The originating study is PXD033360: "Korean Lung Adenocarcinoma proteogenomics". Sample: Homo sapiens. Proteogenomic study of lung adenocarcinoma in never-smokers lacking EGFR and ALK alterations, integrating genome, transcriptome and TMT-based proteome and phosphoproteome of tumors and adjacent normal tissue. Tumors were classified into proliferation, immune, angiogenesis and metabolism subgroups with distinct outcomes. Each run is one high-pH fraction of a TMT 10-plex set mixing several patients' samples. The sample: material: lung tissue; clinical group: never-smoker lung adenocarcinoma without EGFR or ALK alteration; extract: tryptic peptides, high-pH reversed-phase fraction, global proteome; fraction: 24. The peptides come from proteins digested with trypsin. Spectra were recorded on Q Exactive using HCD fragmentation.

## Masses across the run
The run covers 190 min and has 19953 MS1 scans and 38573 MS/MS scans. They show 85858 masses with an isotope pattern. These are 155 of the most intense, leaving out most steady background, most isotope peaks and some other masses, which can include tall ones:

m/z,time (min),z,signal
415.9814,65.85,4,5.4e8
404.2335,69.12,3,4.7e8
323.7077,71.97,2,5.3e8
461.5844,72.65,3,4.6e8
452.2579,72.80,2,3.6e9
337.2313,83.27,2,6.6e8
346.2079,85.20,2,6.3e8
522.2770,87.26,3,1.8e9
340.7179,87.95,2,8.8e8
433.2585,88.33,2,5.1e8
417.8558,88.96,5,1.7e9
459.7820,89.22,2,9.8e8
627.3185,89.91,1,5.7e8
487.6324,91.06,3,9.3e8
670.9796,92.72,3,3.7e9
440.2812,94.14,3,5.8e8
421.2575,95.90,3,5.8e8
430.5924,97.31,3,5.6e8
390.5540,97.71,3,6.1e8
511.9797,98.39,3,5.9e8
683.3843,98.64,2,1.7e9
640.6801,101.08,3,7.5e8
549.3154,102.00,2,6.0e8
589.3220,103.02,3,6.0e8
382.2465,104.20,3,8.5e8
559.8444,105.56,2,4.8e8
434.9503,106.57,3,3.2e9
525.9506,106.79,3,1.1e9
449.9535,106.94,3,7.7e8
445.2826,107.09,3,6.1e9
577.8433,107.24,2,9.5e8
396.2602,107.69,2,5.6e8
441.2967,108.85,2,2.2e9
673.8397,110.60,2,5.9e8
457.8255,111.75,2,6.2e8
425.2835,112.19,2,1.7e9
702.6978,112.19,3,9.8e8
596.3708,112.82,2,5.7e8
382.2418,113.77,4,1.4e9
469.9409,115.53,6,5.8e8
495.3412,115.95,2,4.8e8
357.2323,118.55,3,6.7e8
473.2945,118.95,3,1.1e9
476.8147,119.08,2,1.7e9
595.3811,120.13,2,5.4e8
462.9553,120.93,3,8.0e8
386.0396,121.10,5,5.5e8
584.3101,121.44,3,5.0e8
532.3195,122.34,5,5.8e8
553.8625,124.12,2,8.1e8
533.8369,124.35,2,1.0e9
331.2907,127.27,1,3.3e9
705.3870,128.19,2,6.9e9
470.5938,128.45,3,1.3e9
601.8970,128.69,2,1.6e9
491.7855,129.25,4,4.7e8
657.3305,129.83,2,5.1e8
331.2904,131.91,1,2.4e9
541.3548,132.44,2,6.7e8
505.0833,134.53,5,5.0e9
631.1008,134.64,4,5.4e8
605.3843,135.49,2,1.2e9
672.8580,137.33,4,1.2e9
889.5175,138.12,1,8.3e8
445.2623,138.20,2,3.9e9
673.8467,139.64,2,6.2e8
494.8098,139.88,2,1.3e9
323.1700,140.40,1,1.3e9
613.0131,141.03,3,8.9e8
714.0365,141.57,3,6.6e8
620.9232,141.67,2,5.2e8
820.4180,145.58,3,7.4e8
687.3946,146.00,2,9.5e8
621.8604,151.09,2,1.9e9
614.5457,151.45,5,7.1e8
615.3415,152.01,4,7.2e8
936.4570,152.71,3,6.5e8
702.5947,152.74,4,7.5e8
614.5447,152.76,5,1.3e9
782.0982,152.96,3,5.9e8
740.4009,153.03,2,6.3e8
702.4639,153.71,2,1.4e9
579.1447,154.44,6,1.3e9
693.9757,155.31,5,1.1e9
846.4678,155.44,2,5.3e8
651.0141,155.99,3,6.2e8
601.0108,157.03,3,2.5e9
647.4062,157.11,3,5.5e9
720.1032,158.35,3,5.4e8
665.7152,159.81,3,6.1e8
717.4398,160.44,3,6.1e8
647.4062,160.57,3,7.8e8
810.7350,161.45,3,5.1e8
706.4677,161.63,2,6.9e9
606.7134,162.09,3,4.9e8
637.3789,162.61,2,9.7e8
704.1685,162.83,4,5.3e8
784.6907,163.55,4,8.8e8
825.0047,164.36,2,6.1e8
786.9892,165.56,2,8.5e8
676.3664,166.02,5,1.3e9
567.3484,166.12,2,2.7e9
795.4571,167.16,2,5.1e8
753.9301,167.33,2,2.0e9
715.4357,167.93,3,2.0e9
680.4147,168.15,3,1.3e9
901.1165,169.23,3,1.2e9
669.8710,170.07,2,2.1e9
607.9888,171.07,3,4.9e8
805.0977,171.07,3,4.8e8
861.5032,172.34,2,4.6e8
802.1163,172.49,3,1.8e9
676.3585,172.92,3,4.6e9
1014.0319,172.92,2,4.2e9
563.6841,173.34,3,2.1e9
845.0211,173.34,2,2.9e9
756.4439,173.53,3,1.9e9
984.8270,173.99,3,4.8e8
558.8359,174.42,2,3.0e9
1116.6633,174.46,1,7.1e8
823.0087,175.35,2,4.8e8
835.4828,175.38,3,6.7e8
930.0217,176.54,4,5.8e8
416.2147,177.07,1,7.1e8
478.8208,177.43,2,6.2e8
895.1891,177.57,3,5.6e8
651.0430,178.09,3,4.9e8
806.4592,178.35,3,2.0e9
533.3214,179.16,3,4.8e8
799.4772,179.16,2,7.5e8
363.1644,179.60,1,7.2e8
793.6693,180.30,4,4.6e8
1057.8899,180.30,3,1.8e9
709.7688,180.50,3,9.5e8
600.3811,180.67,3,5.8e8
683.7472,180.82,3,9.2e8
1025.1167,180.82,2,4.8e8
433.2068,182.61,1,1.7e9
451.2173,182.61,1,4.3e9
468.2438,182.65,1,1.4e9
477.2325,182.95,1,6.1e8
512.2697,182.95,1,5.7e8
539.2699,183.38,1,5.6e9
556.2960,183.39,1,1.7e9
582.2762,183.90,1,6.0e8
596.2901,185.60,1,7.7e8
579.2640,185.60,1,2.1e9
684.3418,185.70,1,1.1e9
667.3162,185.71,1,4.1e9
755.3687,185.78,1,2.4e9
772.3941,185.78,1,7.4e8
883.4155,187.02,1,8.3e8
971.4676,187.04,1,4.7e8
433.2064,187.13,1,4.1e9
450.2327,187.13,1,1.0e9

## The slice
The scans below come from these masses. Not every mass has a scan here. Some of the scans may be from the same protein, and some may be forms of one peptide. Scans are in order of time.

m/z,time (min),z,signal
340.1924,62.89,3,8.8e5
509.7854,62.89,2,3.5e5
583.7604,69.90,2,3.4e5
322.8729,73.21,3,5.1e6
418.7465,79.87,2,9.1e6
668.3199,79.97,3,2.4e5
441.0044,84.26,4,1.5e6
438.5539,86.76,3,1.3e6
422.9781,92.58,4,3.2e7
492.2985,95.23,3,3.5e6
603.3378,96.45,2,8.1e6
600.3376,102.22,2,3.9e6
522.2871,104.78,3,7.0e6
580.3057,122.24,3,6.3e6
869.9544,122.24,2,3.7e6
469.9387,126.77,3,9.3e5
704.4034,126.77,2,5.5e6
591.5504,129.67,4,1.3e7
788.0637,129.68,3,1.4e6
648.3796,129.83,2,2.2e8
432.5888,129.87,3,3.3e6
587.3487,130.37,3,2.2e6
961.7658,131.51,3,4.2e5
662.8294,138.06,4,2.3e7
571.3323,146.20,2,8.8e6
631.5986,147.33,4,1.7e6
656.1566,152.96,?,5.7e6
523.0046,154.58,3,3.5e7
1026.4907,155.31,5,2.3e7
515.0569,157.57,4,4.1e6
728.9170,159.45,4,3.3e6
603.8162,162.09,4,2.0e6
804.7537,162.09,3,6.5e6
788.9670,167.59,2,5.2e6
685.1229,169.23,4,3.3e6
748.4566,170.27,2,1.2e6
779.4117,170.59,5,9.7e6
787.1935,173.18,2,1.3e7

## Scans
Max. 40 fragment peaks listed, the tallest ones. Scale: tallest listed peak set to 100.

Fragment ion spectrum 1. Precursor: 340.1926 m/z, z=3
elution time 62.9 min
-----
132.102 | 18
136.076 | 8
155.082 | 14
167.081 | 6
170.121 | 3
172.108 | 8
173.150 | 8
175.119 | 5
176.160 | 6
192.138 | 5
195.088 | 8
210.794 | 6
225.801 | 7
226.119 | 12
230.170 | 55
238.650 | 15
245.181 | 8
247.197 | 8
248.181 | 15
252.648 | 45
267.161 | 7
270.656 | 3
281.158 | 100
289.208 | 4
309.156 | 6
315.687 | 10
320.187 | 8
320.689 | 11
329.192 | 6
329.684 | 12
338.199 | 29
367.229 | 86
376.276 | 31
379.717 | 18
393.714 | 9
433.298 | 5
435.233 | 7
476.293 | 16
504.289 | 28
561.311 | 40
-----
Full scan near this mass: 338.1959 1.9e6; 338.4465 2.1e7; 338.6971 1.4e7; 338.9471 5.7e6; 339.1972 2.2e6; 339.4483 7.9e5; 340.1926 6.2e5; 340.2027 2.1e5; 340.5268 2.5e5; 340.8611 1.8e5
Ion assignments:
132.102 → y1
367.229 → b1
504.289 → b2
252.648 → b2^2
561.311 → b3
281.158 → b3^2
329.684 → b4^2
393.714 → b5^2
435.233 → b6-H2O^2
476.293 → a2
155.082 → int GP
195.088 → int HG
226.119 → int PQ
230.170 → intact tag
Best candidate: [TMT6plex]-HHGPQTL [fairly confident]
Protein: Neutral alpha-glucosidase AB (GANAB, Q14697)

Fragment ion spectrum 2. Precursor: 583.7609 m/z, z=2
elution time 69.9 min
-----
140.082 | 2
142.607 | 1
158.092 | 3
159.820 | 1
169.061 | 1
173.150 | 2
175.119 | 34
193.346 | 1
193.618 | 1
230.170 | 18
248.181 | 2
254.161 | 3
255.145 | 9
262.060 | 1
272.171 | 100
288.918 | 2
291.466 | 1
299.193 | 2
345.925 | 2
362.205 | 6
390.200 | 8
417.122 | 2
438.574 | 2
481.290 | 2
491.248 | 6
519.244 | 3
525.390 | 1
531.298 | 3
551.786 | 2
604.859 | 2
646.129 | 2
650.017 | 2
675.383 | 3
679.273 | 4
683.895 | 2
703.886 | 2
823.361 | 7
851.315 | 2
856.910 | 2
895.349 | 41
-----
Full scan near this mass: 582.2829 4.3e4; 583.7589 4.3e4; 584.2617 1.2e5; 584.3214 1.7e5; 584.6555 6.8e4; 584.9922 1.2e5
Ion assignments:
175.119 → y1
272.171 → y2
390.200 → b1
519.244 → b2
679.273 → b3
895.349 → b5
158.092 → y1-NH3
254.161 → y2-H2O
255.145 → y2-NH3
362.205 → a1
491.248 → a2
230.170 → intact tag
Best candidate: [TMT6plex]-C[Carbamidomethyl]EC[Carbamidomethyl]TDPR [fairly confident]
Protein: Integrin beta-8 (ITGB8, P26012)

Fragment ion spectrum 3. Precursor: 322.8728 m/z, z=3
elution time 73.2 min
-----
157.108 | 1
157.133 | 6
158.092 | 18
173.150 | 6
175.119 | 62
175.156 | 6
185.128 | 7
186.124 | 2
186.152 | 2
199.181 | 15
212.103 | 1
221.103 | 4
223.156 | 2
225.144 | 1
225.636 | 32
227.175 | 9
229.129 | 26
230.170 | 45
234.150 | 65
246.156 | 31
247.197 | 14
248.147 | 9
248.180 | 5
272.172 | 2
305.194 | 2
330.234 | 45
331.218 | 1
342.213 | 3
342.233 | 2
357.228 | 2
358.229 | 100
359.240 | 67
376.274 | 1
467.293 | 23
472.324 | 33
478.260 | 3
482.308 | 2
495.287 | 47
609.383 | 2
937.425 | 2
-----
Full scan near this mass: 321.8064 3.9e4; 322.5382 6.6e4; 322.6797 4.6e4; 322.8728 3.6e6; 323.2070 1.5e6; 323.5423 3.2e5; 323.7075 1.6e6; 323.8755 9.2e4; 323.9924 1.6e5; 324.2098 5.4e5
Ion assignments:
175.119 → y1
359.240 → y3
472.324 → y4
609.383 → y5
305.194 → y5^2
358.229 → b2
495.287 → b3
248.147 → b3^2
157.108 → y1-H2O
158.092 → y1-NH3
342.213 → y3-NH3
330.234 → a2
467.293 → a3
157.133 → int LA-CO
185.128 → int LA
230.170 → intact tag
Best candidate: [TMT6plex]-GAHLALR [leaning] / [TMT6plex]-GAHLLAR [doubtful]
Protein: Vacuolar fusion protein MON1 homolog A (MON1A, Q86VX9), if the peptide is right

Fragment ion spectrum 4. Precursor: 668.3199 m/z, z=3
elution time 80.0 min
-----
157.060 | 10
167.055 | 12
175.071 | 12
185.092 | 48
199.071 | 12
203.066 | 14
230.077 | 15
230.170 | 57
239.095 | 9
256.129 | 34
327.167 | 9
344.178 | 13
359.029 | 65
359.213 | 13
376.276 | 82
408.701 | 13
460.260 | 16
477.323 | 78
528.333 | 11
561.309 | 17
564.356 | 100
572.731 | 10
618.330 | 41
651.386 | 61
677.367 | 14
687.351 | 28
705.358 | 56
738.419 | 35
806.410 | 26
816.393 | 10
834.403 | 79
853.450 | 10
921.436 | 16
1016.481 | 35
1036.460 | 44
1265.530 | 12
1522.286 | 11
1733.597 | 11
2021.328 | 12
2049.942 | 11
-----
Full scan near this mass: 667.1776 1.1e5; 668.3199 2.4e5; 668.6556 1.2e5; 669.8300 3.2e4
Ion assignments:
376.276 → y1
477.323 → y2
564.356 → y3
651.386 → y4
738.419 → y5
853.450 → y6
359.213 → b1
460.260 → b2
561.309 → b3
618.330 → b4
705.358 → b5
834.403 → b6
921.436 → b7
1036.460 → b8
1265.530 → b11
687.351 → b5-H2O
816.393 → b6-H2O
677.367 → a5
806.410 → a6
157.060 → int SS-H2O
175.071 → int SS
203.066 → int SD
230.077 → int DGG
230.170 → intact tag
Best candidate: [TMT6plex]-ETTGSESDGGDSSSTK[TMT6plex] [confident]
Protein: SH3 domain-containing kinase-binding protein 1 (SH3KBP1, Q96B97)

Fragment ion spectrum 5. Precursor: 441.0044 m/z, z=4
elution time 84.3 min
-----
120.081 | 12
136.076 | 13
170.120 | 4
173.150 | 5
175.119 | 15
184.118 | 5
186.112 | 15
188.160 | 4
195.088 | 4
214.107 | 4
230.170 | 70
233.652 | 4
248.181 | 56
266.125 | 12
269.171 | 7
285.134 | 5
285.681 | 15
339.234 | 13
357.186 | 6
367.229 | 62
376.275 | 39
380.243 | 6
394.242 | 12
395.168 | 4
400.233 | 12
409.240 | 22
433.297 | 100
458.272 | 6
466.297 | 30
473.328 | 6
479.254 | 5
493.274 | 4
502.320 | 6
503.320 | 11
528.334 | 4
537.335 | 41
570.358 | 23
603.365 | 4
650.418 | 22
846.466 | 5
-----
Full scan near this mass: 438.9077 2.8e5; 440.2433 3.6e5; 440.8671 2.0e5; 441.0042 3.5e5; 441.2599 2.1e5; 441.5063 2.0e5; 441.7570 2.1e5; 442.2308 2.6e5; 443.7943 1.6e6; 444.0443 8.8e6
Ion assignments:
376.275 → y1
433.297 → y2
570.358 → y3
285.681 → y3^2
846.466 → y5
367.229 → b1
184.118 → b1^2
466.297 → b2
233.652 → b2^2
537.335 → b3
269.171 → b3^2
650.418 → b4
394.242 → b5^2
458.272 → b6^2
479.254 → y6-NH3^2
339.234 → a1
195.088 → int HG
266.125 → int HQ
285.134 → int FH
395.168 → int HQE
120.081 → imm(F)
230.170 → intact tag
Best candidate: [TMT6plex]-HVALHQEFHGK[TMT6plex] [confident]
Protein: Protein FMC1 homolog (FMC1, Q96HJ9)

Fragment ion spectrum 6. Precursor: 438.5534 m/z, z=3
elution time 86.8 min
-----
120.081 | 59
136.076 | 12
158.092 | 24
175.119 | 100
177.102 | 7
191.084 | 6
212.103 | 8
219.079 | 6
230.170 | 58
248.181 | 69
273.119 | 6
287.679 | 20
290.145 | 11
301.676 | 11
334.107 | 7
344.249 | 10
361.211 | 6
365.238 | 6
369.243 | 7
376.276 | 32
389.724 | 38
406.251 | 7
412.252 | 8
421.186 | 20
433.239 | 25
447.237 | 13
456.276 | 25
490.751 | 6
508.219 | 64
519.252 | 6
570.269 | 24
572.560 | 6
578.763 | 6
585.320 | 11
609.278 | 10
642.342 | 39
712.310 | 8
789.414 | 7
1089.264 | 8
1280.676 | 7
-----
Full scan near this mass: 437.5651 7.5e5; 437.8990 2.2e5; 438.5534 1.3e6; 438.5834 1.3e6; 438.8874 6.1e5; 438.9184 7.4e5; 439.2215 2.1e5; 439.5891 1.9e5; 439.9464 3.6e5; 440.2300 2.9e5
Ion assignments:
175.119 → y1
290.145 → y2
421.186 → y3
508.219 → y4
712.310 → y6
301.676 → b3^2
447.237 → b6^2
570.269 → b8^2
158.092 → y1-NH3
273.119 → y2-NH3
456.276 → b2-NH3
585.320 → b3-NH3
642.342 → b4-NH3
789.414 → b5-NH3
191.084 → int SM-CO
219.079 → int SM
334.107 → int SMD
120.081 → imm(F)
230.170 → intact tag
Best candidate: [TMT6plex]-RSEGFSMDR [confident]
Protein: Hepatoma-derived growth factor-related protein 2 (HDGFL2, Q7Z4V5)

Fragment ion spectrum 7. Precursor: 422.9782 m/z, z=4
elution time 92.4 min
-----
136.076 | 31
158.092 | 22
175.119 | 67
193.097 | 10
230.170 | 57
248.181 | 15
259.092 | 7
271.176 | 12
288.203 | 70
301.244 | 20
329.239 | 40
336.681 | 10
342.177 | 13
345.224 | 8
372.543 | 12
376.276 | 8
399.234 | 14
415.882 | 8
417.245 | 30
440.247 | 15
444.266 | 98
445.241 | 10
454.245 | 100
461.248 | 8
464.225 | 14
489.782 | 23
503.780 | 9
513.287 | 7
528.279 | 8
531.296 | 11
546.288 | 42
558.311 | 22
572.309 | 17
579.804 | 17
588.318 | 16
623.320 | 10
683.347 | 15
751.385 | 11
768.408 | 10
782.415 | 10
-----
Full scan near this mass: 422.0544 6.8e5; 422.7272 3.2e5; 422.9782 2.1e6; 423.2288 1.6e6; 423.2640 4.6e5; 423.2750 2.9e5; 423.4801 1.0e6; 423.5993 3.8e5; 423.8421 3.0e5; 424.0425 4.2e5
Ion assignments:
175.119 → y1
288.203 → y2
417.245 → y3
546.288 → y4
683.347 → y5
342.177 → y5^2
782.415 → y6
579.804 → y9^2
623.320 → y10^2
415.882 → y10^3
329.239 → b1
444.266 → b2
531.296 → b3
588.318 → b4
751.385 → b5
454.245 → b6^2
503.780 → b7^2
572.309 → b8^2
158.092 → y1-NH3
271.176 → y2-NH3
399.234 → y3-H2O
528.279 → y4-H2O
461.248 → y7-NH3^2
513.287 → b3-H2O
445.241 → b6-H2O^2
301.244 → a1
259.092 → int EE
464.225 → int SGYR
136.076 → imm(Y)
230.170 → intact tag
Best candidate: [TMT6plex]-VDSGYRVHEELR [confident]
Protein: Neutral alpha-glucosidase AB (GANAB, Q14697)

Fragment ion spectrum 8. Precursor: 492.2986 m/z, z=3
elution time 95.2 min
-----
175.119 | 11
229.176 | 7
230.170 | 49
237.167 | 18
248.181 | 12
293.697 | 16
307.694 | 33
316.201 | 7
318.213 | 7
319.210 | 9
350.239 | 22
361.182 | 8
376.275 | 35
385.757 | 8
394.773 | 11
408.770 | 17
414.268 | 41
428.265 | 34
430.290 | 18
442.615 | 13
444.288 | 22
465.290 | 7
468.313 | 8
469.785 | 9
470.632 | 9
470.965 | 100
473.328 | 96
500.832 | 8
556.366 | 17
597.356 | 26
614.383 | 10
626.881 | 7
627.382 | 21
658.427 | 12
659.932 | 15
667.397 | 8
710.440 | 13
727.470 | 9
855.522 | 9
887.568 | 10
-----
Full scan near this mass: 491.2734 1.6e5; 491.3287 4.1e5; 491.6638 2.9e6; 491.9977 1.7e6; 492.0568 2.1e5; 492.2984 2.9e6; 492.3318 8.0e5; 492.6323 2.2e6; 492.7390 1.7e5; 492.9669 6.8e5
Ion assignments:
376.275 → y1
473.328 → y2
237.167 → y2^2
614.383 → b3
307.694 → b3^2
727.470 → b4
855.522 → b5
428.265 → b5^2
556.366 → y3-CH4SO
468.313 → b2-NH3
597.356 → b3-NH3
710.440 → b4-NH3
470.965 → prec-CH4SO^3
230.170 → intact tag
Best candidate: [TMT6plex]-RVEIQM[Oxidation]PK[TMT6plex] [confident]
Protein: Septin-9 (SEPTIN9, Q9UHD8)

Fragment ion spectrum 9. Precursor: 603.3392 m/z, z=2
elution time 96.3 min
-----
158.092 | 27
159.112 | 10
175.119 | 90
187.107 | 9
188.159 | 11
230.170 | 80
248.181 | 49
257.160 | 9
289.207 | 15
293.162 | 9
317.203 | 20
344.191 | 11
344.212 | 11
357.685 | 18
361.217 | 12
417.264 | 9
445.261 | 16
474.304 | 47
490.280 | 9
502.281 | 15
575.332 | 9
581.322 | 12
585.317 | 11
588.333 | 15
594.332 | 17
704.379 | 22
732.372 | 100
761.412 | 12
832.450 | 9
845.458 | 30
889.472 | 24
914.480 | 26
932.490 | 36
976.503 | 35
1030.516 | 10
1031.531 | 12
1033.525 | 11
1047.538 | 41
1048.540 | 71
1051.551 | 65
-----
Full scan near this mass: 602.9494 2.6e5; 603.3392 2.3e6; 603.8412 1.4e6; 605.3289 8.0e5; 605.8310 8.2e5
Ion assignments:
175.119 → y1
361.217 → y3
474.304 → y4
761.412 → y7
832.450 → y8
889.472 → y9
317.203 → b1
445.261 → b3
502.281 → b4
732.372 → b6
845.458 → b7
932.490 → b8
158.092 → y1-NH3
257.160 → y2-NH3
344.191 → y3-NH3
585.317 → b5-H2O
914.480 → b8-H2O
289.207 → a1
417.264 → a3
704.379 → a6
594.332 → prec-H2O^2
159.112 → int SV-CO
187.107 → int SV
230.170 → intact tag
Best candidate: [TMT6plex]-SGAGTELSVR [confident]
Protein: Tyrosine-protein phosphatase non-receptor type substrate 1 (SIRPA, P78324) (or a close relative)

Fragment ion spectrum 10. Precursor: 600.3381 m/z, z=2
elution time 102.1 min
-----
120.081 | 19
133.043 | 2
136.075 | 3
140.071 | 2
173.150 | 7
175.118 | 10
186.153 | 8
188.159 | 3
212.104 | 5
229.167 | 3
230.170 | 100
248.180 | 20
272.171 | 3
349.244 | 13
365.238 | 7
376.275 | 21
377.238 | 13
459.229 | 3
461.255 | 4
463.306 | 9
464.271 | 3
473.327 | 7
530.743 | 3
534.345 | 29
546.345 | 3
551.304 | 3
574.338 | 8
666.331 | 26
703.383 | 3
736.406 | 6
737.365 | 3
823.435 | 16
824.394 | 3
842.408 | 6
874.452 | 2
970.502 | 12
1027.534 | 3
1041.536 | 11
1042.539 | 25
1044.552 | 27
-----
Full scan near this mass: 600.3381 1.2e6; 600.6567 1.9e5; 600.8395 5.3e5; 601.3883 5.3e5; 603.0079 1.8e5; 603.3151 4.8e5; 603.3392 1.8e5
Ion assignments:
376.275 → y1
463.306 → y2
534.345 → y3
736.406 → y5
823.435 → y6
377.238 → b1
464.271 → b2
551.304 → b3
666.331 → b4
737.365 → b5
824.394 → b6
349.244 → a1
120.081 → imm(F)
230.170 → intact tag
Best candidate: [TMT6plex]-FSSDASK[TMT6plex] [confident]
Protein: Filamin-C (FLNC, Q14315)

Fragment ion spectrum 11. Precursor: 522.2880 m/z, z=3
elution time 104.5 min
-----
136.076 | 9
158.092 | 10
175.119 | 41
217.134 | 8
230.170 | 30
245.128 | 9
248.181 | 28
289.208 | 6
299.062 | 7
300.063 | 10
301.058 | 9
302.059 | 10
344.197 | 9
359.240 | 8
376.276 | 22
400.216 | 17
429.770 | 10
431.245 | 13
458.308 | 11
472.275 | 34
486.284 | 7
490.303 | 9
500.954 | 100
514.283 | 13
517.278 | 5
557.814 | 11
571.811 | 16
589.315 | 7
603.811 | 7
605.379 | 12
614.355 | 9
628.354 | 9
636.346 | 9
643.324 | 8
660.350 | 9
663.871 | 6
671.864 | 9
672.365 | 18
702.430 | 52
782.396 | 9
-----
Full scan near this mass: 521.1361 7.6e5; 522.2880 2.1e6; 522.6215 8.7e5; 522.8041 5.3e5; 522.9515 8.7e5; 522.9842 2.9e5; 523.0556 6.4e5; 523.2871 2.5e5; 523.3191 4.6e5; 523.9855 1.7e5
Ion assignments:
175.119 → y1
359.240 → y3
458.308 → y4
605.379 → y5
702.430 → y6
429.770 → y7^2
431.245 → b3
603.811 → b9^2
660.350 → b10^2
158.092 → y1-NH3
514.283 → b4-CH4SO
643.324 → b5-CH4SO
289.208 → a1
500.954 → prec-CH4SO^3
344.197 → int PFV
230.170 → intact tag
Best candidate: [TMT6plex]-SGGM[Oxidation]ERPFVLAR [confident]
Protein: Neutral alpha-glucosidase AB (GANAB, Q14697)

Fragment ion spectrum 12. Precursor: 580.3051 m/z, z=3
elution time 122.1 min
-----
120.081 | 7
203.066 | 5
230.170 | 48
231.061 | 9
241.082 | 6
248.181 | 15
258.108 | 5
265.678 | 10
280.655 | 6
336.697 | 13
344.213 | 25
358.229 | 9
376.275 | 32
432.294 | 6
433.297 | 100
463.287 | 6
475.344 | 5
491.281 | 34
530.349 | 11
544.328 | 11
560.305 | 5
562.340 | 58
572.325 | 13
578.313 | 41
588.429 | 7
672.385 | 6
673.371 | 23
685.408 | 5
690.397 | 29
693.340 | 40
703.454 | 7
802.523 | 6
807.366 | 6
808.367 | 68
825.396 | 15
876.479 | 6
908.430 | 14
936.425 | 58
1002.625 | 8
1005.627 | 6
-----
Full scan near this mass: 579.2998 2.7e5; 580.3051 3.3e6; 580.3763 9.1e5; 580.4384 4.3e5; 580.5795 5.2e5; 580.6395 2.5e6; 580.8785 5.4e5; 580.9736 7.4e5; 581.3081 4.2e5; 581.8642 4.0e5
Ion assignments:
376.275 → y1
433.297 → y2
562.340 → y3
690.397 → y4
344.213 → b1
491.281 → b2
578.313 → b3
693.340 → b4
808.367 → b5
936.425 → b6
544.328 → y3-H2O
672.385 → y4-H2O
673.371 → y4-NH3
336.697 → y4-H2O^2
560.305 → b3-H2O
463.287 → a2
908.430 → a6
203.066 → int SD
231.061 → int DN[Deamidated]
258.108 → int QE
120.081 → imm(F)
230.170 → intact tag
Best candidate: [TMT6plex]-NFSDN[Deamidated]QLQEGK[TMT6plex] [confident]
Protein: Transgelin-2 (TAGLN2, P37802)

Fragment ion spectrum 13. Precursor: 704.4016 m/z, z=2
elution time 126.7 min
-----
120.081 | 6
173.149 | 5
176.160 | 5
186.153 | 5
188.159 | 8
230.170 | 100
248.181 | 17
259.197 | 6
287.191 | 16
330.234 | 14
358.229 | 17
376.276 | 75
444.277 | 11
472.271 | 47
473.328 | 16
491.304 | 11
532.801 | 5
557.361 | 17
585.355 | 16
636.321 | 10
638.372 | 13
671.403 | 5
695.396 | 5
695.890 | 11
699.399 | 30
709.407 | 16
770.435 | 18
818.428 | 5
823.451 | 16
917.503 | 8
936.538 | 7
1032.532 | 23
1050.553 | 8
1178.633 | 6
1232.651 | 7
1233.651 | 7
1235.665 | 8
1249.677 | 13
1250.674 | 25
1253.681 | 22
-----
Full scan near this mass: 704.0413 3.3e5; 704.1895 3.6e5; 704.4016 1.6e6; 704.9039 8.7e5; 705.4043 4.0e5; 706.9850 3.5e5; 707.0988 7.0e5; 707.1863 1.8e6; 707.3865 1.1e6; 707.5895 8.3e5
Ion assignments:
376.276 → y1
491.304 → y2
638.372 → y3
709.407 → y4
823.451 → y5
936.538 → y6
287.191 → b1
358.229 → b2
472.271 → b3
585.355 → b4
699.399 → b5
770.435 → b6
917.503 → b7
1032.532 → b8
259.197 → a1
330.234 → a2
444.277 → a3
557.361 → a4
671.403 → a5
695.396 → prec-H2O^2
695.890 → prec-NH3^2
120.081 → imm(F)
230.170 → intact tag
Best candidate: [TMT6plex]-GANINAFDK[TMT6plex] [confident]
Protein: Serine/threonine-protein phosphatase 6 regulatory ankyrin repeat subunit A (ANKRD28, O15084) (or a close relative)

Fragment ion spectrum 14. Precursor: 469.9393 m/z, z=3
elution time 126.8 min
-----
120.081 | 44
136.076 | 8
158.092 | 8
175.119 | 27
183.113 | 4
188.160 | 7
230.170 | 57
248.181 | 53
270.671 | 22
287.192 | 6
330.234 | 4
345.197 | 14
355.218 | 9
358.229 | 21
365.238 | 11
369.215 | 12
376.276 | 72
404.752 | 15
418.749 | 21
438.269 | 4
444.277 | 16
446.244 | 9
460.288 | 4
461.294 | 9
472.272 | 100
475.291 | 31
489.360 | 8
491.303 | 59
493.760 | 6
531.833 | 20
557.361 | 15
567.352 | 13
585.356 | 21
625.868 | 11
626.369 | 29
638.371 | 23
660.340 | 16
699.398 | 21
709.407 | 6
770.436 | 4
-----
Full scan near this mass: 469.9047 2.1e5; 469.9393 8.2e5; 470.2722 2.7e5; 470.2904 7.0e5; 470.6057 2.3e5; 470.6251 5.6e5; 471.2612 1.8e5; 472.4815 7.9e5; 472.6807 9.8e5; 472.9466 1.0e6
Same neutral mass as scan 13, in a different charge state and at about the same time. Shared peaks include that scan's b3, b4, b5, b6, y1, y2, y3 and y4.
Ion assignments:
376.276 → y1
491.303 → y2
638.371 → y3
709.407 → y4
287.192 → b1
358.229 → b2
472.272 → b3
585.356 → b4
699.398 → b5
770.436 → b6
330.234 → a2
444.277 → a3
557.361 → a4
120.081 → imm(F)
230.170 → intact tag
Best candidate: [TMT6plex]-GANINAFDK[TMT6plex] [confident]
Protein: Serine/threonine-protein phosphatase 6 regulatory ankyrin repeat subunit A (ANKRD28, O15084) (or a close relative)

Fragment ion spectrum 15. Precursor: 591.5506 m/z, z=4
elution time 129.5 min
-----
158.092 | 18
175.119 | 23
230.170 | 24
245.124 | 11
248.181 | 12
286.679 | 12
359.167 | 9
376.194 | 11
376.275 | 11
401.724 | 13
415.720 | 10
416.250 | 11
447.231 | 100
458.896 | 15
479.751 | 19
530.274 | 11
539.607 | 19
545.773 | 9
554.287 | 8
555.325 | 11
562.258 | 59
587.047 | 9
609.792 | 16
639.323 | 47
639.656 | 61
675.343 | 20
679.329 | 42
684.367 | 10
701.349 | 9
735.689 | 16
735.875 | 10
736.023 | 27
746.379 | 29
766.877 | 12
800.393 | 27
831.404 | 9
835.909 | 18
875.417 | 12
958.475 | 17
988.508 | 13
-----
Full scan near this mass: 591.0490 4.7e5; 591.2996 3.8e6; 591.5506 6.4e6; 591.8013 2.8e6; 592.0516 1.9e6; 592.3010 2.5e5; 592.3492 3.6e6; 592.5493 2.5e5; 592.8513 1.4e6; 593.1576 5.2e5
Ion assignments:
175.119 → y1
376.194 → y3
447.231 → y4
562.258 → y5
675.343 → y6
746.379 → y7
875.417 → y8
988.508 → y9
766.877 → y13^2
831.404 → y14^2
416.250 → b1
286.679 → b2^2
415.720 → b4^2
479.751 → b5^2
609.792 → b7^2
458.896 → b8^3
539.607 → b10^3
958.475 → b13^2
639.323 → b13^3
158.092 → y1-NH3
245.124 → y2-NH3
359.167 → y3-NH3
555.325 → b2-NH3
684.367 → b3-NH3
679.329 → b8-NH3^2
735.875 → b9-NH3^2
800.393 → b10-NH3^2
835.909 → b11-NH3^2
587.047 → prec-NH3^4
530.274 → int MERL
230.170 → intact tag
639.656 → b13^3+i
Best candidate: [TMT6plex]-WREEQMERLEALDANSR with an M+1 precursor [confident]
Protein: Clathrin light chain A (CLTA, P09496)

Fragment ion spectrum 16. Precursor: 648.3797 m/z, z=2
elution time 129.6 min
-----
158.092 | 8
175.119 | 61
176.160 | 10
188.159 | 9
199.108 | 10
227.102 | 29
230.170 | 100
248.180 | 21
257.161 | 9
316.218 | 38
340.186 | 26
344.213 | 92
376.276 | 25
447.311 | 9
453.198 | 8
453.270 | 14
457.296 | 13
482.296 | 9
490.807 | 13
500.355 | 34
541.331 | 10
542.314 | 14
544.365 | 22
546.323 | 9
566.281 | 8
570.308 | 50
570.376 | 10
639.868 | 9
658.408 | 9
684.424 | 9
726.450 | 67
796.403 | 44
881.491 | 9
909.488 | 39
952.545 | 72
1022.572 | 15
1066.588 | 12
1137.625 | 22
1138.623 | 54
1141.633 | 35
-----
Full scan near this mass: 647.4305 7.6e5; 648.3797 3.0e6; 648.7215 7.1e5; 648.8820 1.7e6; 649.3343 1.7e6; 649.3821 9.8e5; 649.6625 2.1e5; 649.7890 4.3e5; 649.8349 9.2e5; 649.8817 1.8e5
Ion assignments:
175.119 → y1
500.355 → y4
726.450 → y6
952.545 → y8
344.213 → b1
570.308 → b3
796.403 → b5
909.488 → b6
1022.572 → b7
158.092 → y1-NH3
257.161 → y2-NH3
316.218 → a1
542.314 → a3
881.491 → a6
639.868 → prec-NH3^2
199.108 → int PE-CO
227.102 → int PE
340.186 → int PEL
453.198 → int PEPE
453.270 → int PELL
566.281 → int PEPEL
230.170 → intact tag
Best candidate: [TMT6plex]-NPEPELLVR [confident]
Protein: Neutral alpha-glucosidase AB (GANAB, Q14697)

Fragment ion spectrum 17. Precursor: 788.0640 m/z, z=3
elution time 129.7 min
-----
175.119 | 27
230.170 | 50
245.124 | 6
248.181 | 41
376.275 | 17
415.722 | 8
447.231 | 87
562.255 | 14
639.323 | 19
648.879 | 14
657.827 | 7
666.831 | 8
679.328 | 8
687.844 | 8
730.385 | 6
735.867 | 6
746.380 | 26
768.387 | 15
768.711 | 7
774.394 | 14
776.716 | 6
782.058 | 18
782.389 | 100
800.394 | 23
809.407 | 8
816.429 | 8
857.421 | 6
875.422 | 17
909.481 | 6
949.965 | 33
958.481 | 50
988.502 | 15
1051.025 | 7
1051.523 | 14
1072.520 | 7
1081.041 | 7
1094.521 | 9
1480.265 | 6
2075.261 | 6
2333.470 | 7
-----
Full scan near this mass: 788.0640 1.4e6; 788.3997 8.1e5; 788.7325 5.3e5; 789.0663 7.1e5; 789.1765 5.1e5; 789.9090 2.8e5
Ion assignments:
175.119 → y1
447.231 → y4
562.255 → y5
746.380 → y7
875.422 → y8
988.502 → y9
415.722 → b4^2
687.844 → b8^2
1051.025 → b15^2
245.124 → y2-NH3
679.328 → b8-NH3^2
735.867 → b9-NH3^2
800.394 → b10-NH3^2
949.965 → b13-NH3^2
782.058 → prec-H2O^3
782.389 → prec-NH3^3
230.170 → intact tag
1051.523 → b15^2+i
Best candidate: [TMT6plex]-WREEQMERLEALDANSR [confident]
Protein: Clathrin light chain A (CLTA, P09496)

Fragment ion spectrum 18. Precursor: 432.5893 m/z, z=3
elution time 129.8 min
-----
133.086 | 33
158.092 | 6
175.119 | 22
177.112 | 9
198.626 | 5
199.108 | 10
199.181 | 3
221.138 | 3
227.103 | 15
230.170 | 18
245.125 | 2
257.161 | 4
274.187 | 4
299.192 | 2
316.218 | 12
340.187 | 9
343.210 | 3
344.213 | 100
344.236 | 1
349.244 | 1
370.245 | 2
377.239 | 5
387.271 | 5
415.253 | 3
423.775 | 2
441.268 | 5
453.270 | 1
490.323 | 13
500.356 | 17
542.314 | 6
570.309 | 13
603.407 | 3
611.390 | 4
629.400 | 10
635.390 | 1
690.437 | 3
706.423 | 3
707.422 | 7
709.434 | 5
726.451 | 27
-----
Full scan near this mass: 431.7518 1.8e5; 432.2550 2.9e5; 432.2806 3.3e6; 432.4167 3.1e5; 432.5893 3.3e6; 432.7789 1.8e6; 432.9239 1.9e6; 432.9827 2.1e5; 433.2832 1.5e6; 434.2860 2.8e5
Same neutral mass as scan 16, at another charge and at about the same time. Shared peaks include scan 16's b1, b3, y1, y4 and y6.
Ion assignments:
175.119 → y1
274.187 → y2
387.271 → y3
500.356 → y4
629.400 → y5
726.451 → y6
344.213 → b1
441.268 → b2
570.309 → b3
158.092 → y1-NH3
257.161 → y2-NH3
370.245 → y3-NH3
611.390 → y5-H2O
316.218 → a1
542.314 → a3
199.108 → int PE-CO
227.103 → int PE
340.187 → int PEL
453.270 → int PELL
230.170 → intact tag
Best candidate: [TMT6plex]-NPEPELLVR [confident]
Protein: Neutral alpha-glucosidase AB (GANAB, Q14697)

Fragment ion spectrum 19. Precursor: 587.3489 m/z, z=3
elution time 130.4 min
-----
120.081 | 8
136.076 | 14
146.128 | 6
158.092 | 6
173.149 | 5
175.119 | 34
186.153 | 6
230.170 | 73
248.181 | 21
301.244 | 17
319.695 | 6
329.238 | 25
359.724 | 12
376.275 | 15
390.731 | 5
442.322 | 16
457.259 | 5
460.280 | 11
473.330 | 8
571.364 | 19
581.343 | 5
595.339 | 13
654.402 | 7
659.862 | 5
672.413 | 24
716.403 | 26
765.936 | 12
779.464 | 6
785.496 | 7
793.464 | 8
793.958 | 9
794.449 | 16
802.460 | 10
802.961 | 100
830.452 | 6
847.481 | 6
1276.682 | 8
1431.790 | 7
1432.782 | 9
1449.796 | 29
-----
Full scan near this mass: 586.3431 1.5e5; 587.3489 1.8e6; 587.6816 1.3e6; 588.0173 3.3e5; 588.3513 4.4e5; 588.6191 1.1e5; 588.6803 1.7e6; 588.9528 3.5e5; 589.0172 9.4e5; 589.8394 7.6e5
Ion assignments:
175.119 → y1
359.724 → y4^2
847.481 → y5
595.339 → y8^2
659.862 → y9^2
1431.790 → y10
716.403 → y10^2
329.238 → b1
442.322 → b2
571.364 → b3
672.413 → b4
785.496 → b5
793.464 → b10^2
158.092 → y1-NH3
830.452 → y5-NH3
654.402 → b4-H2O
301.244 → a1
581.343 → prec-H2O^3
230.170 → intact tag
1432.782 → y10+i
Best candidate: [TMT6plex]-VLETLQEK[TMT6plex]GER [confident]
Protein: Glutamate--cysteine ligase catalytic subunit (GCLC, P48506)

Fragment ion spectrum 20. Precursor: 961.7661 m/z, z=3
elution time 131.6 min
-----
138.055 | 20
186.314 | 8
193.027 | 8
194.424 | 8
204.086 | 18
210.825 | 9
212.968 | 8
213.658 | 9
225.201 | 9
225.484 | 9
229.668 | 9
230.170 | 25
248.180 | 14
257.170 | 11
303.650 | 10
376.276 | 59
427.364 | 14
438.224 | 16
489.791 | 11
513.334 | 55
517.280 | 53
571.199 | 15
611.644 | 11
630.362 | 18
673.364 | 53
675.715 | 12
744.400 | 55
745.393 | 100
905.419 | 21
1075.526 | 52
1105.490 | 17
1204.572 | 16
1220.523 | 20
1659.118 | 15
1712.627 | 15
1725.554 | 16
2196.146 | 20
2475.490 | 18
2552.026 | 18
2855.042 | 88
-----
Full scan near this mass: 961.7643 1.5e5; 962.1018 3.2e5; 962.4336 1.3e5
Ion assignments:
376.276 → y1
513.334 → y2
257.170 → y2^2
673.364 → y3
744.400 → y4
438.224 → y5^2
1105.490 → y7
1220.523 → y8
517.280 → b3
630.362 → b4
745.393 → b5
905.419 → b6
1075.526 → b8
1204.572 → b9
230.170 → intact tag
Best candidate: [TMT6plex]-GTELDC[Carbamidomethyl]GIETDSGVDDDMAC[Carbamidomethyl]HK[TMT6plex] [confident]
Protein: Caspase-3 (CASP3, P42574)

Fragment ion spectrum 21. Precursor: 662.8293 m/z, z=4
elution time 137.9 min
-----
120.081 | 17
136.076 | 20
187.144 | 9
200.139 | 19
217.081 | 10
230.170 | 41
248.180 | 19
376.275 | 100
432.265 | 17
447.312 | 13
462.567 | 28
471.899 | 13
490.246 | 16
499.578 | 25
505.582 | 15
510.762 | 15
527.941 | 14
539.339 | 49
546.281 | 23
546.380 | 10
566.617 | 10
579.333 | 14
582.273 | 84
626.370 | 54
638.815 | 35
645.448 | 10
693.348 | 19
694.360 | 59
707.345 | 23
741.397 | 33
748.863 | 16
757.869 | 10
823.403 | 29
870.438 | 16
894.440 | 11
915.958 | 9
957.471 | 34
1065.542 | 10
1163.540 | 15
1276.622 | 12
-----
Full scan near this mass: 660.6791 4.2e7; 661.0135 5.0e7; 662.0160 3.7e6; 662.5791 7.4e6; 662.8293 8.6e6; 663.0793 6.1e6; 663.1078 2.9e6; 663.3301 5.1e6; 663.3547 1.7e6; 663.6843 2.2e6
Ion assignments:
376.275 → y1
539.339 → y2
626.370 → y3
741.397 → y4
870.438 → y5
957.471 → y6
432.265 → b2
579.333 → b3
694.360 → b4
823.403 → b5
894.440 → b6
1163.540 → b9-CH4SO
1276.622 → b10-CH4SO
217.081 → int SE
120.081 → imm(F)
136.076 → imm(Y)
230.170 → intact tag
Best candidate: [TMT6plex]-TTFDEAM[Oxidation]ADLHTLSEDSYK[TMT6plex] [fairly confident]
Protein: 14-3-3 protein sigma (SFN, P31947)

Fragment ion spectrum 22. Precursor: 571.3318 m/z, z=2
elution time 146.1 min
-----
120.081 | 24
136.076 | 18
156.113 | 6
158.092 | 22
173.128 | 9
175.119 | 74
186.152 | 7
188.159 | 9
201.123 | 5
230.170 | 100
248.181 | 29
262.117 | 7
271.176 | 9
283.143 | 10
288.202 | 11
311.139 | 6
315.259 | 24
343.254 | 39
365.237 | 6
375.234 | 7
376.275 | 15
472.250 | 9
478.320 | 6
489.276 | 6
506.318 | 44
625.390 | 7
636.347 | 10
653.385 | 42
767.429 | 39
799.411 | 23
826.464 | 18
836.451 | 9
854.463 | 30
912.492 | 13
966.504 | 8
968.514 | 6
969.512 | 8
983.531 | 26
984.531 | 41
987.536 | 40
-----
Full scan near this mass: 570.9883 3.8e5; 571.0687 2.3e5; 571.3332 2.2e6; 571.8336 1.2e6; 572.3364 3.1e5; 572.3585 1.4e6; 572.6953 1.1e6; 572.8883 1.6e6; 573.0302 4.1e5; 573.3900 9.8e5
Ion assignments:
175.119 → y1
288.202 → y2
375.234 → y3
489.276 → y4
636.347 → y5
799.411 → y6
343.254 → b1
506.318 → b2
653.385 → b3
767.429 → b4
854.463 → b5
158.092 → y1-NH3
271.176 → y2-NH3
472.250 → y4-NH3
836.451 → b5-H2O
315.259 → a1
478.320 → a2
625.390 → a3
826.464 → a5
173.128 → int SL-CO
201.123 → int SL
262.117 → int FN
283.143 → int YF-CO
311.139 → int YF
120.081 → imm(F)
136.076 → imm(Y)
230.170 → intact tag
Best candidate: [TMT6plex]-LYFNSLR [confident]
Protein: [Pyruvate dehydrogenase [acetyl-transferring]]-phosphatase 1, mitochondrial (PDP1, Q9P0J1)

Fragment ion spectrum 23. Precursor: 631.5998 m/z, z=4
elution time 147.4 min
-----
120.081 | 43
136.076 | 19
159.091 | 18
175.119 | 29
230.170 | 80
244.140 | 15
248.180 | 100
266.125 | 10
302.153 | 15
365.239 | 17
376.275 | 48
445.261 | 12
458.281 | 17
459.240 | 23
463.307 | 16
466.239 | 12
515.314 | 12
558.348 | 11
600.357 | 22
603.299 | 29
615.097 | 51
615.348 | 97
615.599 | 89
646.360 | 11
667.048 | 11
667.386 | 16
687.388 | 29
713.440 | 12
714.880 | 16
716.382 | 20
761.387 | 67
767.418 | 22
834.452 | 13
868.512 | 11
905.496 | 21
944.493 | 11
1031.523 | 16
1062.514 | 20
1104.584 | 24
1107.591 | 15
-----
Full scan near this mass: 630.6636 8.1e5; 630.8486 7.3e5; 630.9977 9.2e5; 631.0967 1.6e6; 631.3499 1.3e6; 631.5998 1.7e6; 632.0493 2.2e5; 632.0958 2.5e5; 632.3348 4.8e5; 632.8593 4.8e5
Ion assignments:
376.275 → y1
463.307 → y2
459.240 → b2
714.880 → b10^2
615.097 → prec-CH4SO^4
230.170 → intact tag
615.348 → prec-CH4SO^4+i
615.599 → prec-CH4SO^4+2i
Best candidate: [TMT6plex]-NDLTREEIVELM[Oxidation]RDVSK[TMT6plex] with an M+2 precursor [leaning]
Protein: Caspase-3 (CASP3, P42574), if the peptide is right

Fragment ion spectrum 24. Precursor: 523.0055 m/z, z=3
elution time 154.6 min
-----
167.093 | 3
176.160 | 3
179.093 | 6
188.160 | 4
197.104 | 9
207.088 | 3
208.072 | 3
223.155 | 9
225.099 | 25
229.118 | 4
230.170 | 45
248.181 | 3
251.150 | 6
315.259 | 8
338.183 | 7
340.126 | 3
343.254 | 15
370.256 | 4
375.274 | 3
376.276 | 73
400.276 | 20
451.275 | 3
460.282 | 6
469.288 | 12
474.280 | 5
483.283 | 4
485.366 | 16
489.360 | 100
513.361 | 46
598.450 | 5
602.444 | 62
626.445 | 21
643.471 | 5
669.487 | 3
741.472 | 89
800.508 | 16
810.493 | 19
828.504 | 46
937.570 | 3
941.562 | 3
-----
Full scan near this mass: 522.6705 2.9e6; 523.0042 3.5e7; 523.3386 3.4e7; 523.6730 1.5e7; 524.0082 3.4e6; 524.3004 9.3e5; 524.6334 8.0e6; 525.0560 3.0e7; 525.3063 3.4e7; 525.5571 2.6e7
Ion assignments:
376.276 → y1
489.360 → y2
602.444 → y3
370.256 → y4^2
941.562 → y6
343.254 → b1
400.276 → b2
513.361 → b3
626.445 → b4
741.472 → b5
828.504 → b6
483.283 → b7^2
810.493 → b6-H2O
474.280 → b7-H2O^2
315.259 → a1
485.366 → a3
598.450 → a4
800.508 → a6
197.104 → int SH-CO
207.088 → int SH-H2O
223.155 → int HL-CO
225.099 → int SH
229.118 → int LD
251.150 → int HL
338.183 → int SHL
340.126 → int DSH
230.170 → intact tag
Best candidate: [TMT6plex]-LGLLDSHLIK[TMT6plex] [confident]
Protein: 14-3-3 protein sigma (SFN, P31947)

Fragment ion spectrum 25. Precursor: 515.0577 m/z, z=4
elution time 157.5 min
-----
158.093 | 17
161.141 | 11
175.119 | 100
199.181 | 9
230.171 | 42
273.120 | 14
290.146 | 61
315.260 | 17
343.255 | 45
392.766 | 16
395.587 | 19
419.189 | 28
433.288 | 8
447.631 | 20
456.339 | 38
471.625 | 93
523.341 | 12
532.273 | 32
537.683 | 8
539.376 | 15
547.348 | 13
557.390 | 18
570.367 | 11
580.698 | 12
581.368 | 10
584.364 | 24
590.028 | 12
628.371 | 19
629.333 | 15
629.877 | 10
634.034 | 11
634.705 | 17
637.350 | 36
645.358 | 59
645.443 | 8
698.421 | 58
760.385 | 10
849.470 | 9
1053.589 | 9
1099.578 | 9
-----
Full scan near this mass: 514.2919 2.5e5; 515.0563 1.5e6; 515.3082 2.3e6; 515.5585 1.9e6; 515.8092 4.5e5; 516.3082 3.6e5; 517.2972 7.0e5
Ion assignments:
175.119 → y1
290.146 → y2
419.189 → y3
532.273 → y4
645.358 → y5
760.385 → y6
637.350 → y10^2
343.255 → b1
456.339 → b2
557.390 → b3
392.766 → b5^2
395.587 → b8^3
471.625 → b10^3
590.028 → b13^3
628.371 → b14^3
158.093 → y1-NH3
273.120 → y2-NH3
849.470 → y14-NH3^2
539.376 → b3-H2O
584.364 → b8-NH3^2
698.421 → b10-NH3^2
315.260 → a1
230.171 → intact tag
Best candidate: [TMT6plex]-ILTARPFRLDLLEDR [confident]
Protein: Neutral alpha-glucosidase AB (GANAB, Q14697)

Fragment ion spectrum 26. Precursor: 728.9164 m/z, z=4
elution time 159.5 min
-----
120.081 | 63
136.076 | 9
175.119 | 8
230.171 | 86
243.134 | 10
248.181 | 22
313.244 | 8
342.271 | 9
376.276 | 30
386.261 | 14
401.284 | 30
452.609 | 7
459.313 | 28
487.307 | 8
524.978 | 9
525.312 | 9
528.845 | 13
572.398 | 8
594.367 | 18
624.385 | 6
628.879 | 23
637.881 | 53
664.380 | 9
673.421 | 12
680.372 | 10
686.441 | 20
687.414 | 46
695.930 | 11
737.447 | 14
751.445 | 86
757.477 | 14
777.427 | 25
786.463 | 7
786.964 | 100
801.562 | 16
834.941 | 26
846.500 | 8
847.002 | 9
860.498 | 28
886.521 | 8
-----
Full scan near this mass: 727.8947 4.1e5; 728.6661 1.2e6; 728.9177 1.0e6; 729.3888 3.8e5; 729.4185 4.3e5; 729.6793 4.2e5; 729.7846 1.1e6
Ion assignments:
376.276 → y1
801.562 → b3
401.284 → b3^2
528.845 → b6^2
594.367 → b7^2
637.881 → b8^2
687.414 → b9^2
751.445 → b10^2
786.964 → b11^2
860.498 → b12^2
459.313 → y2-CH4SO
572.398 → y3-CH4SO
686.441 → y4-CH4SO
757.477 → y5-CH4SO
886.521 → y6-CH4SO
628.879 → b8-H2O^2
243.134 → int LE
120.081 → imm(F)
230.171 → intact tag
Best candidate: [TMT6plex]-TLK[TMT6plex]PGTMSVQAFLEEANLM[Oxidation]K[TMT6plex] with an M+1 precursor [fairly confident]
Protein: Tyrosine-protein kinase Lyn (LYN, P07948)

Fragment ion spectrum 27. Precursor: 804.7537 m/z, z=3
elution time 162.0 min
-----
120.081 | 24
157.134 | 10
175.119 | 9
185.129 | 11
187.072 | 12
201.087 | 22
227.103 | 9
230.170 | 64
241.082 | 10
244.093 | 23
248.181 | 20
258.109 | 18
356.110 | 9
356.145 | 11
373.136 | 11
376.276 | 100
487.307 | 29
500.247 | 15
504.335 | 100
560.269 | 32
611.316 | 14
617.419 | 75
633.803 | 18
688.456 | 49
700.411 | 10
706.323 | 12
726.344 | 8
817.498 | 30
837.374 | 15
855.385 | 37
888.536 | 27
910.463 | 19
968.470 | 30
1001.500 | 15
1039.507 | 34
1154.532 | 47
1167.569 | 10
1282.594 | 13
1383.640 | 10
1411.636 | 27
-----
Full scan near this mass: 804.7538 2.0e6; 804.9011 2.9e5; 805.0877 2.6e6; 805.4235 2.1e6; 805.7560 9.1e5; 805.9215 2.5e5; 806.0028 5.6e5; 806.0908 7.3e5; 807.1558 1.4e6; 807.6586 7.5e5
Ion assignments:
376.276 → y1
504.335 → y2
617.419 → y3
688.456 → y4
817.498 → y5
888.536 → y6
500.247 → b4
726.344 → b6
855.385 → b7
968.470 → b8
1039.507 → b9
1154.532 → b10
1282.594 → b11
1411.636 → b12
706.323 → b12^2
487.307 → y2-NH3
837.374 → b7-H2O
1383.640 → a12
157.134 → int IA-CO
185.129 → int IA
187.072 → int AD
201.087 → int AE
227.103 → int PE
244.093 → int DQ
258.109 → int QE
356.145 → int PEE
373.136 → int DQE
230.170 → intact tag
Best candidate: EDVRPEEIADQELAEALQK[TMT6plex] [confident]
Protein: Protein DDI1 homolog 2 (DDI2, Q5TDH0)

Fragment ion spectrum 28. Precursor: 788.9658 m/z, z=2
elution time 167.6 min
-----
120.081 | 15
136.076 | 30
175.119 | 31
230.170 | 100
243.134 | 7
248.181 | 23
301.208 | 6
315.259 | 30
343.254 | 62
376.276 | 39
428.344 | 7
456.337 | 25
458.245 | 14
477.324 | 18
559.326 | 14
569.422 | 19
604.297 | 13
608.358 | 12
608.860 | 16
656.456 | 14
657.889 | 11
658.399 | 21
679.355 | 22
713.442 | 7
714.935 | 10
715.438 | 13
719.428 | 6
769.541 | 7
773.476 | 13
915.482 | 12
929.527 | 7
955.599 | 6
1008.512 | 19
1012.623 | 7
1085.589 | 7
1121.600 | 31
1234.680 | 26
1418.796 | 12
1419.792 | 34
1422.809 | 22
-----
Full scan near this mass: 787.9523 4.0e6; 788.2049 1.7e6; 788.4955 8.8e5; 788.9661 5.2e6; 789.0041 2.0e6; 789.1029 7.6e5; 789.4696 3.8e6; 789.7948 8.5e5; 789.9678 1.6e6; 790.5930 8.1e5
Ion assignments:
175.119 → y1
679.355 → y6
1008.512 → y9
1121.600 → y10
1234.680 → y11
343.254 → b1
456.337 → b2
569.422 → b3
656.456 → b4
769.541 → b5
955.599 → b7
1012.623 → b8
315.259 → a1
428.344 → a2
243.134 → int LE
136.076 → imm(Y)
230.170 → intact tag
Best candidate: [TMT6plex]-LILSLEGGYNLR [confident]
Protein: Protein deacetylase HDAC6 (HDAC6, Q9UBN7)

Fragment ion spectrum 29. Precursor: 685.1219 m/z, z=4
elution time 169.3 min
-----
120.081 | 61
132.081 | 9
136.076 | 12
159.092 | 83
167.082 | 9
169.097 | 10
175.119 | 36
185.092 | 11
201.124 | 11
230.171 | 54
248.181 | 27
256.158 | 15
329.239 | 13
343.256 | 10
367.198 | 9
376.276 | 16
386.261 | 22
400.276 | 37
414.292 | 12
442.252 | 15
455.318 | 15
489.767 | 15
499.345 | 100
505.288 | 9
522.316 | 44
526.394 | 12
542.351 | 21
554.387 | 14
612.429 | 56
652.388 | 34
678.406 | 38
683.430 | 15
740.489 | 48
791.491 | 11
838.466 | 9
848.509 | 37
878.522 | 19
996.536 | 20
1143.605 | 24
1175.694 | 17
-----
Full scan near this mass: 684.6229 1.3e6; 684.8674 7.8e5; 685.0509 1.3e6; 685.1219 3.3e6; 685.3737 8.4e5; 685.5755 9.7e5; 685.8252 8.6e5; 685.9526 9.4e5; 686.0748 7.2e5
Ion assignments:
175.119 → y1
522.316 → y4
678.406 → y6
791.491 → y7
878.522 → y8
1175.694 → y11
505.288 → y4-NH3
442.252 → b2-CH4SO
652.388 → b4-CH4SO
838.466 → b5-CH4SO
996.536 → b7-CH4SO
1143.605 → b8-CH4SO
120.081 → imm(F)
159.092 → imm(W)
230.171 → intact tag
Best candidate: [TMT6plex]-M[Oxidation]EPLWTGFWPAPSLSLGVPLHR with an M+1 precursor [leaning]
Protein: RUS family member 1 (RUSF1, Q96GQ5), if the peptide is right

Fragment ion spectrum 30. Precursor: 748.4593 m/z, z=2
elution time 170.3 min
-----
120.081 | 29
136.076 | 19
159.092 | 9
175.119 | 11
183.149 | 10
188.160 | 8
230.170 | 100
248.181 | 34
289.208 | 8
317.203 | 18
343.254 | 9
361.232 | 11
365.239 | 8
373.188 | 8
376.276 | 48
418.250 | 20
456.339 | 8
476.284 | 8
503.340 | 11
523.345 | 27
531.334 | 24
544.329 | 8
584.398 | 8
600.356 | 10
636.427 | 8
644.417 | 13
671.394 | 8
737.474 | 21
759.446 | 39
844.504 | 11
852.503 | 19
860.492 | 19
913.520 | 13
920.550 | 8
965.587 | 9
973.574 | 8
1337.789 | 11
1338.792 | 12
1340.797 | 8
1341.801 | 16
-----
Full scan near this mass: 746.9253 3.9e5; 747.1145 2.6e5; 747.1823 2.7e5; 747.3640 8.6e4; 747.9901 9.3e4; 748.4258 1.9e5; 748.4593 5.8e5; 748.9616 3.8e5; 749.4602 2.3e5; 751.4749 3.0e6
Ion assignments:
376.276 → y1
523.345 → y2
636.427 → y3
737.474 → y4
852.503 → y5
965.587 → y6
317.203 → b1
418.250 → b2
531.334 → b3
644.417 → b4
759.446 → b5
860.492 → b6
973.574 → b7
289.208 → a1
503.340 → a3
120.081 → imm(F)
230.170 → intact tag
Best candidate: [TMT6plex]-STLIN[Deamidated]TLFK[TMT6plex] [confident]
Protein: Septin-9 (SEPTIN9, Q9UHD8)

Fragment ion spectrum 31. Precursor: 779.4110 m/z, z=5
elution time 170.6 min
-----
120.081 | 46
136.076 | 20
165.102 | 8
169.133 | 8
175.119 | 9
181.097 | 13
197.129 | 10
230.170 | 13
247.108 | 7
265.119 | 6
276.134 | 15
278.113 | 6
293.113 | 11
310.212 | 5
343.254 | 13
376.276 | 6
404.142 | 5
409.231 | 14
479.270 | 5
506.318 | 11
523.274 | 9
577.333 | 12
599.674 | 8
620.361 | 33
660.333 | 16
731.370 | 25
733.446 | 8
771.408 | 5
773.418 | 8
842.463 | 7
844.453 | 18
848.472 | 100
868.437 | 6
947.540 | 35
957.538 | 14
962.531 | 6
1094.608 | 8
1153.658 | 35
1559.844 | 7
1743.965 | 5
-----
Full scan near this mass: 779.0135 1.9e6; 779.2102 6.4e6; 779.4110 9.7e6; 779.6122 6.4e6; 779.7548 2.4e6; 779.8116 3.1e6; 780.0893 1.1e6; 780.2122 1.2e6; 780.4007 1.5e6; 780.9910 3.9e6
Ion assignments:
175.119 → y1
409.231 → y3
523.274 → y4
660.333 → y5
731.370 → y6
844.453 → y7
957.538 → y8
479.270 → y8^2
1153.658 → y10
577.333 → y10^2
1559.844 → y14
1743.965 → y16
343.254 → b1
506.318 → b2
620.361 → b3
733.446 → b4
848.472 → b5
947.540 → b6
1094.608 → b7
169.133 → int VP-CO
197.129 → int VP
265.119 → int YE-CO
276.134 → int FQ
278.113 → int YN
293.113 → int YE
310.212 → int PVL
120.081 → imm(F)
136.076 → imm(Y)
230.170 → intact tag
Best candidate: [TMT6plex]-LYNLDVFQYELYNPM[Oxidation]ALYGSVPVLLAHNPHR with an M+1 precursor [leaning] / [TMT6plex]-LYNLDVFQYELYNP[Oxidation]MALYGSVPVLLAHNPHR with an M+1 precursor [doubtful]
Protein: Neutral alpha-glucosidase AB (GANAB, Q14697)

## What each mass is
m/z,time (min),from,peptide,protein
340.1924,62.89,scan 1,[TMT6plex]-HHGPQTL,GANAB
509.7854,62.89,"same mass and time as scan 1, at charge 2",[TMT6plex]-HHGPQTL,GANAB
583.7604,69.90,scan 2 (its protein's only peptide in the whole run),[TMT6plex]-C[Carbamidomethyl]EC[Carbamidomethyl]TDPR,ITGB8 (rests on one peptide)
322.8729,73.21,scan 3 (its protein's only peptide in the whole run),[TMT6plex]-GAHLALR (uncertain),"MON1A, if the peptide is right (rests on one peptide)"
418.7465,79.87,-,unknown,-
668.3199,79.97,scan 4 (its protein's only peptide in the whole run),[TMT6plex]-ETTGSESDGGDSSSTK[TMT6plex],SH3KBP1 (rests on one peptide)
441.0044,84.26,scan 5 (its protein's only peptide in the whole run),[TMT6plex]-HVALHQEFHGK[TMT6plex],FMC1 (rests on one peptide)
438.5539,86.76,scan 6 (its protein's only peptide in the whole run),[TMT6plex]-RSEGFSMDR,HDGFL2 (rests on one peptide)
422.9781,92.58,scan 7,[TMT6plex]-VDSGYRVHEELR,GANAB
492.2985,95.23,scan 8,[TMT6plex]-RVEIQM[Oxidation]PK[TMT6plex],SEPTIN9
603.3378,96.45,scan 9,[TMT6plex]-SGAGTELSVR,SIRPA (or a close relative)
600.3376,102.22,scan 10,[TMT6plex]-FSSDASK[TMT6plex],FLNC
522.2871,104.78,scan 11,[TMT6plex]-SGGM[Oxidation]ERPFVLAR,GANAB
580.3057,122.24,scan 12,[TMT6plex]-NFSDN[Deamidated]QLQEGK[TMT6plex],TAGLN2
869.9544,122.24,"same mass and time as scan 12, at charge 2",[TMT6plex]-NFSDN[Deamidated]QLQEGK[TMT6plex],TAGLN2
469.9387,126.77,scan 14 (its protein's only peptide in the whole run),[TMT6plex]-GANINAFDK[TMT6plex],ANKRD28 (or a close relative) (rests on one peptide)
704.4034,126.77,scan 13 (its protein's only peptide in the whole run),[TMT6plex]-GANINAFDK[TMT6plex],ANKRD28 (or a close relative) (rests on one peptide)
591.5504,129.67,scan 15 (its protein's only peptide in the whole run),[TMT6plex]-WREEQMERLEALDANSR with an M+1 precursor,CLTA (rests on one peptide)
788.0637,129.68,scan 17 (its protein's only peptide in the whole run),[TMT6plex]-WREEQMERLEALDANSR,CLTA (rests on one peptide)
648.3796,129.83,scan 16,[TMT6plex]-NPEPELLVR,GANAB
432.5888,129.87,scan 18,[TMT6plex]-NPEPELLVR,GANAB
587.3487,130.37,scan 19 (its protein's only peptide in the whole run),[TMT6plex]-VLETLQEK[TMT6plex]GER,GCLC (rests on one peptide)
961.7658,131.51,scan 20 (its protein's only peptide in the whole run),[TMT6plex]-GTELDC[Carbamidomethyl]GIETDSGVDDDMAC[Carbamidomethyl]HK[TMT6plex],CASP3 (rests on one peptide)
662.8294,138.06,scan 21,[TMT6plex]-TTFDEAM[Oxidation]ADLHTLSEDSYK[TMT6plex],SFN
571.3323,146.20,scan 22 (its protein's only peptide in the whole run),[TMT6plex]-LYFNSLR,PDP1 (rests on one peptide)
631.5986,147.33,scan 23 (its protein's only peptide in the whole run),[TMT6plex]-NDLTREEIVELM[Oxidation]RDVSK[TMT6plex] with an M+2 precursor (uncertain),"CASP3, if the peptide is right (rests on one peptide)"
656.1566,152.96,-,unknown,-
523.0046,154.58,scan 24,[TMT6plex]-LGLLDSHLIK[TMT6plex],SFN
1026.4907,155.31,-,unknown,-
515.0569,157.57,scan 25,[TMT6plex]-ILTARPFRLDLLEDR,GANAB
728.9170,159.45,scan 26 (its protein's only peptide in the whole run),[TMT6plex]-TLK[TMT6plex]PGTMSVQAFLEEANLM[Oxidation]K[TMT6plex] with an M+1 precursor,LYN (rests on one peptide)
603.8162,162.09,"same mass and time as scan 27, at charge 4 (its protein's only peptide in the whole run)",EDVRPEEIADQELAEALQK[TMT6plex],DDI2 (rests on one peptide)
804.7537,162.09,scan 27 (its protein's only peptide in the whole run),EDVRPEEIADQELAEALQK[TMT6plex],DDI2 (rests on one peptide)
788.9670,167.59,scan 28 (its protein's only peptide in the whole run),[TMT6plex]-LILSLEGGYNLR,HDAC6 (rests on one peptide)
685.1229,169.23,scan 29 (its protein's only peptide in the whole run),[TMT6plex]-M[Oxidation]EPLWTGFWPAPSLSLGVPLHR with an M+1 precursor (uncertain),"RUSF1, if the peptide is right (rests on one peptide)"
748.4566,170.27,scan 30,[TMT6plex]-STLIN[Deamidated]TLFK[TMT6plex],SEPTIN9
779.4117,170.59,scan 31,[TMT6plex]-LYNLDVFQYELYNPM[Oxidation]ALYGSVPVLLAHNPHR with an M+1 precursor (site uncertain),GANAB
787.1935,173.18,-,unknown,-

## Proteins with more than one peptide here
- Scans 1, 7, 11, 16, 18, 25 and 31: 6 peptides of Neutral alpha-glucosidase AB (GANAB, Q14697). These scans cover residues 150-164, 279-309, 473-484, 591-602, 654-662 and 785-791 of its 944 residues.
- Scans 8 and 30: 2 peptides of Septin-9 (SEPTIN9, Q9UHD8). These scans cover residues 187-194 and 312-320 of its 586 residues.
- Scans 21 and 24: 2 peptides of 14-3-3 protein sigma (SFN, P31947). These scans cover residues 100-109 and 196-214 of its 248 residues.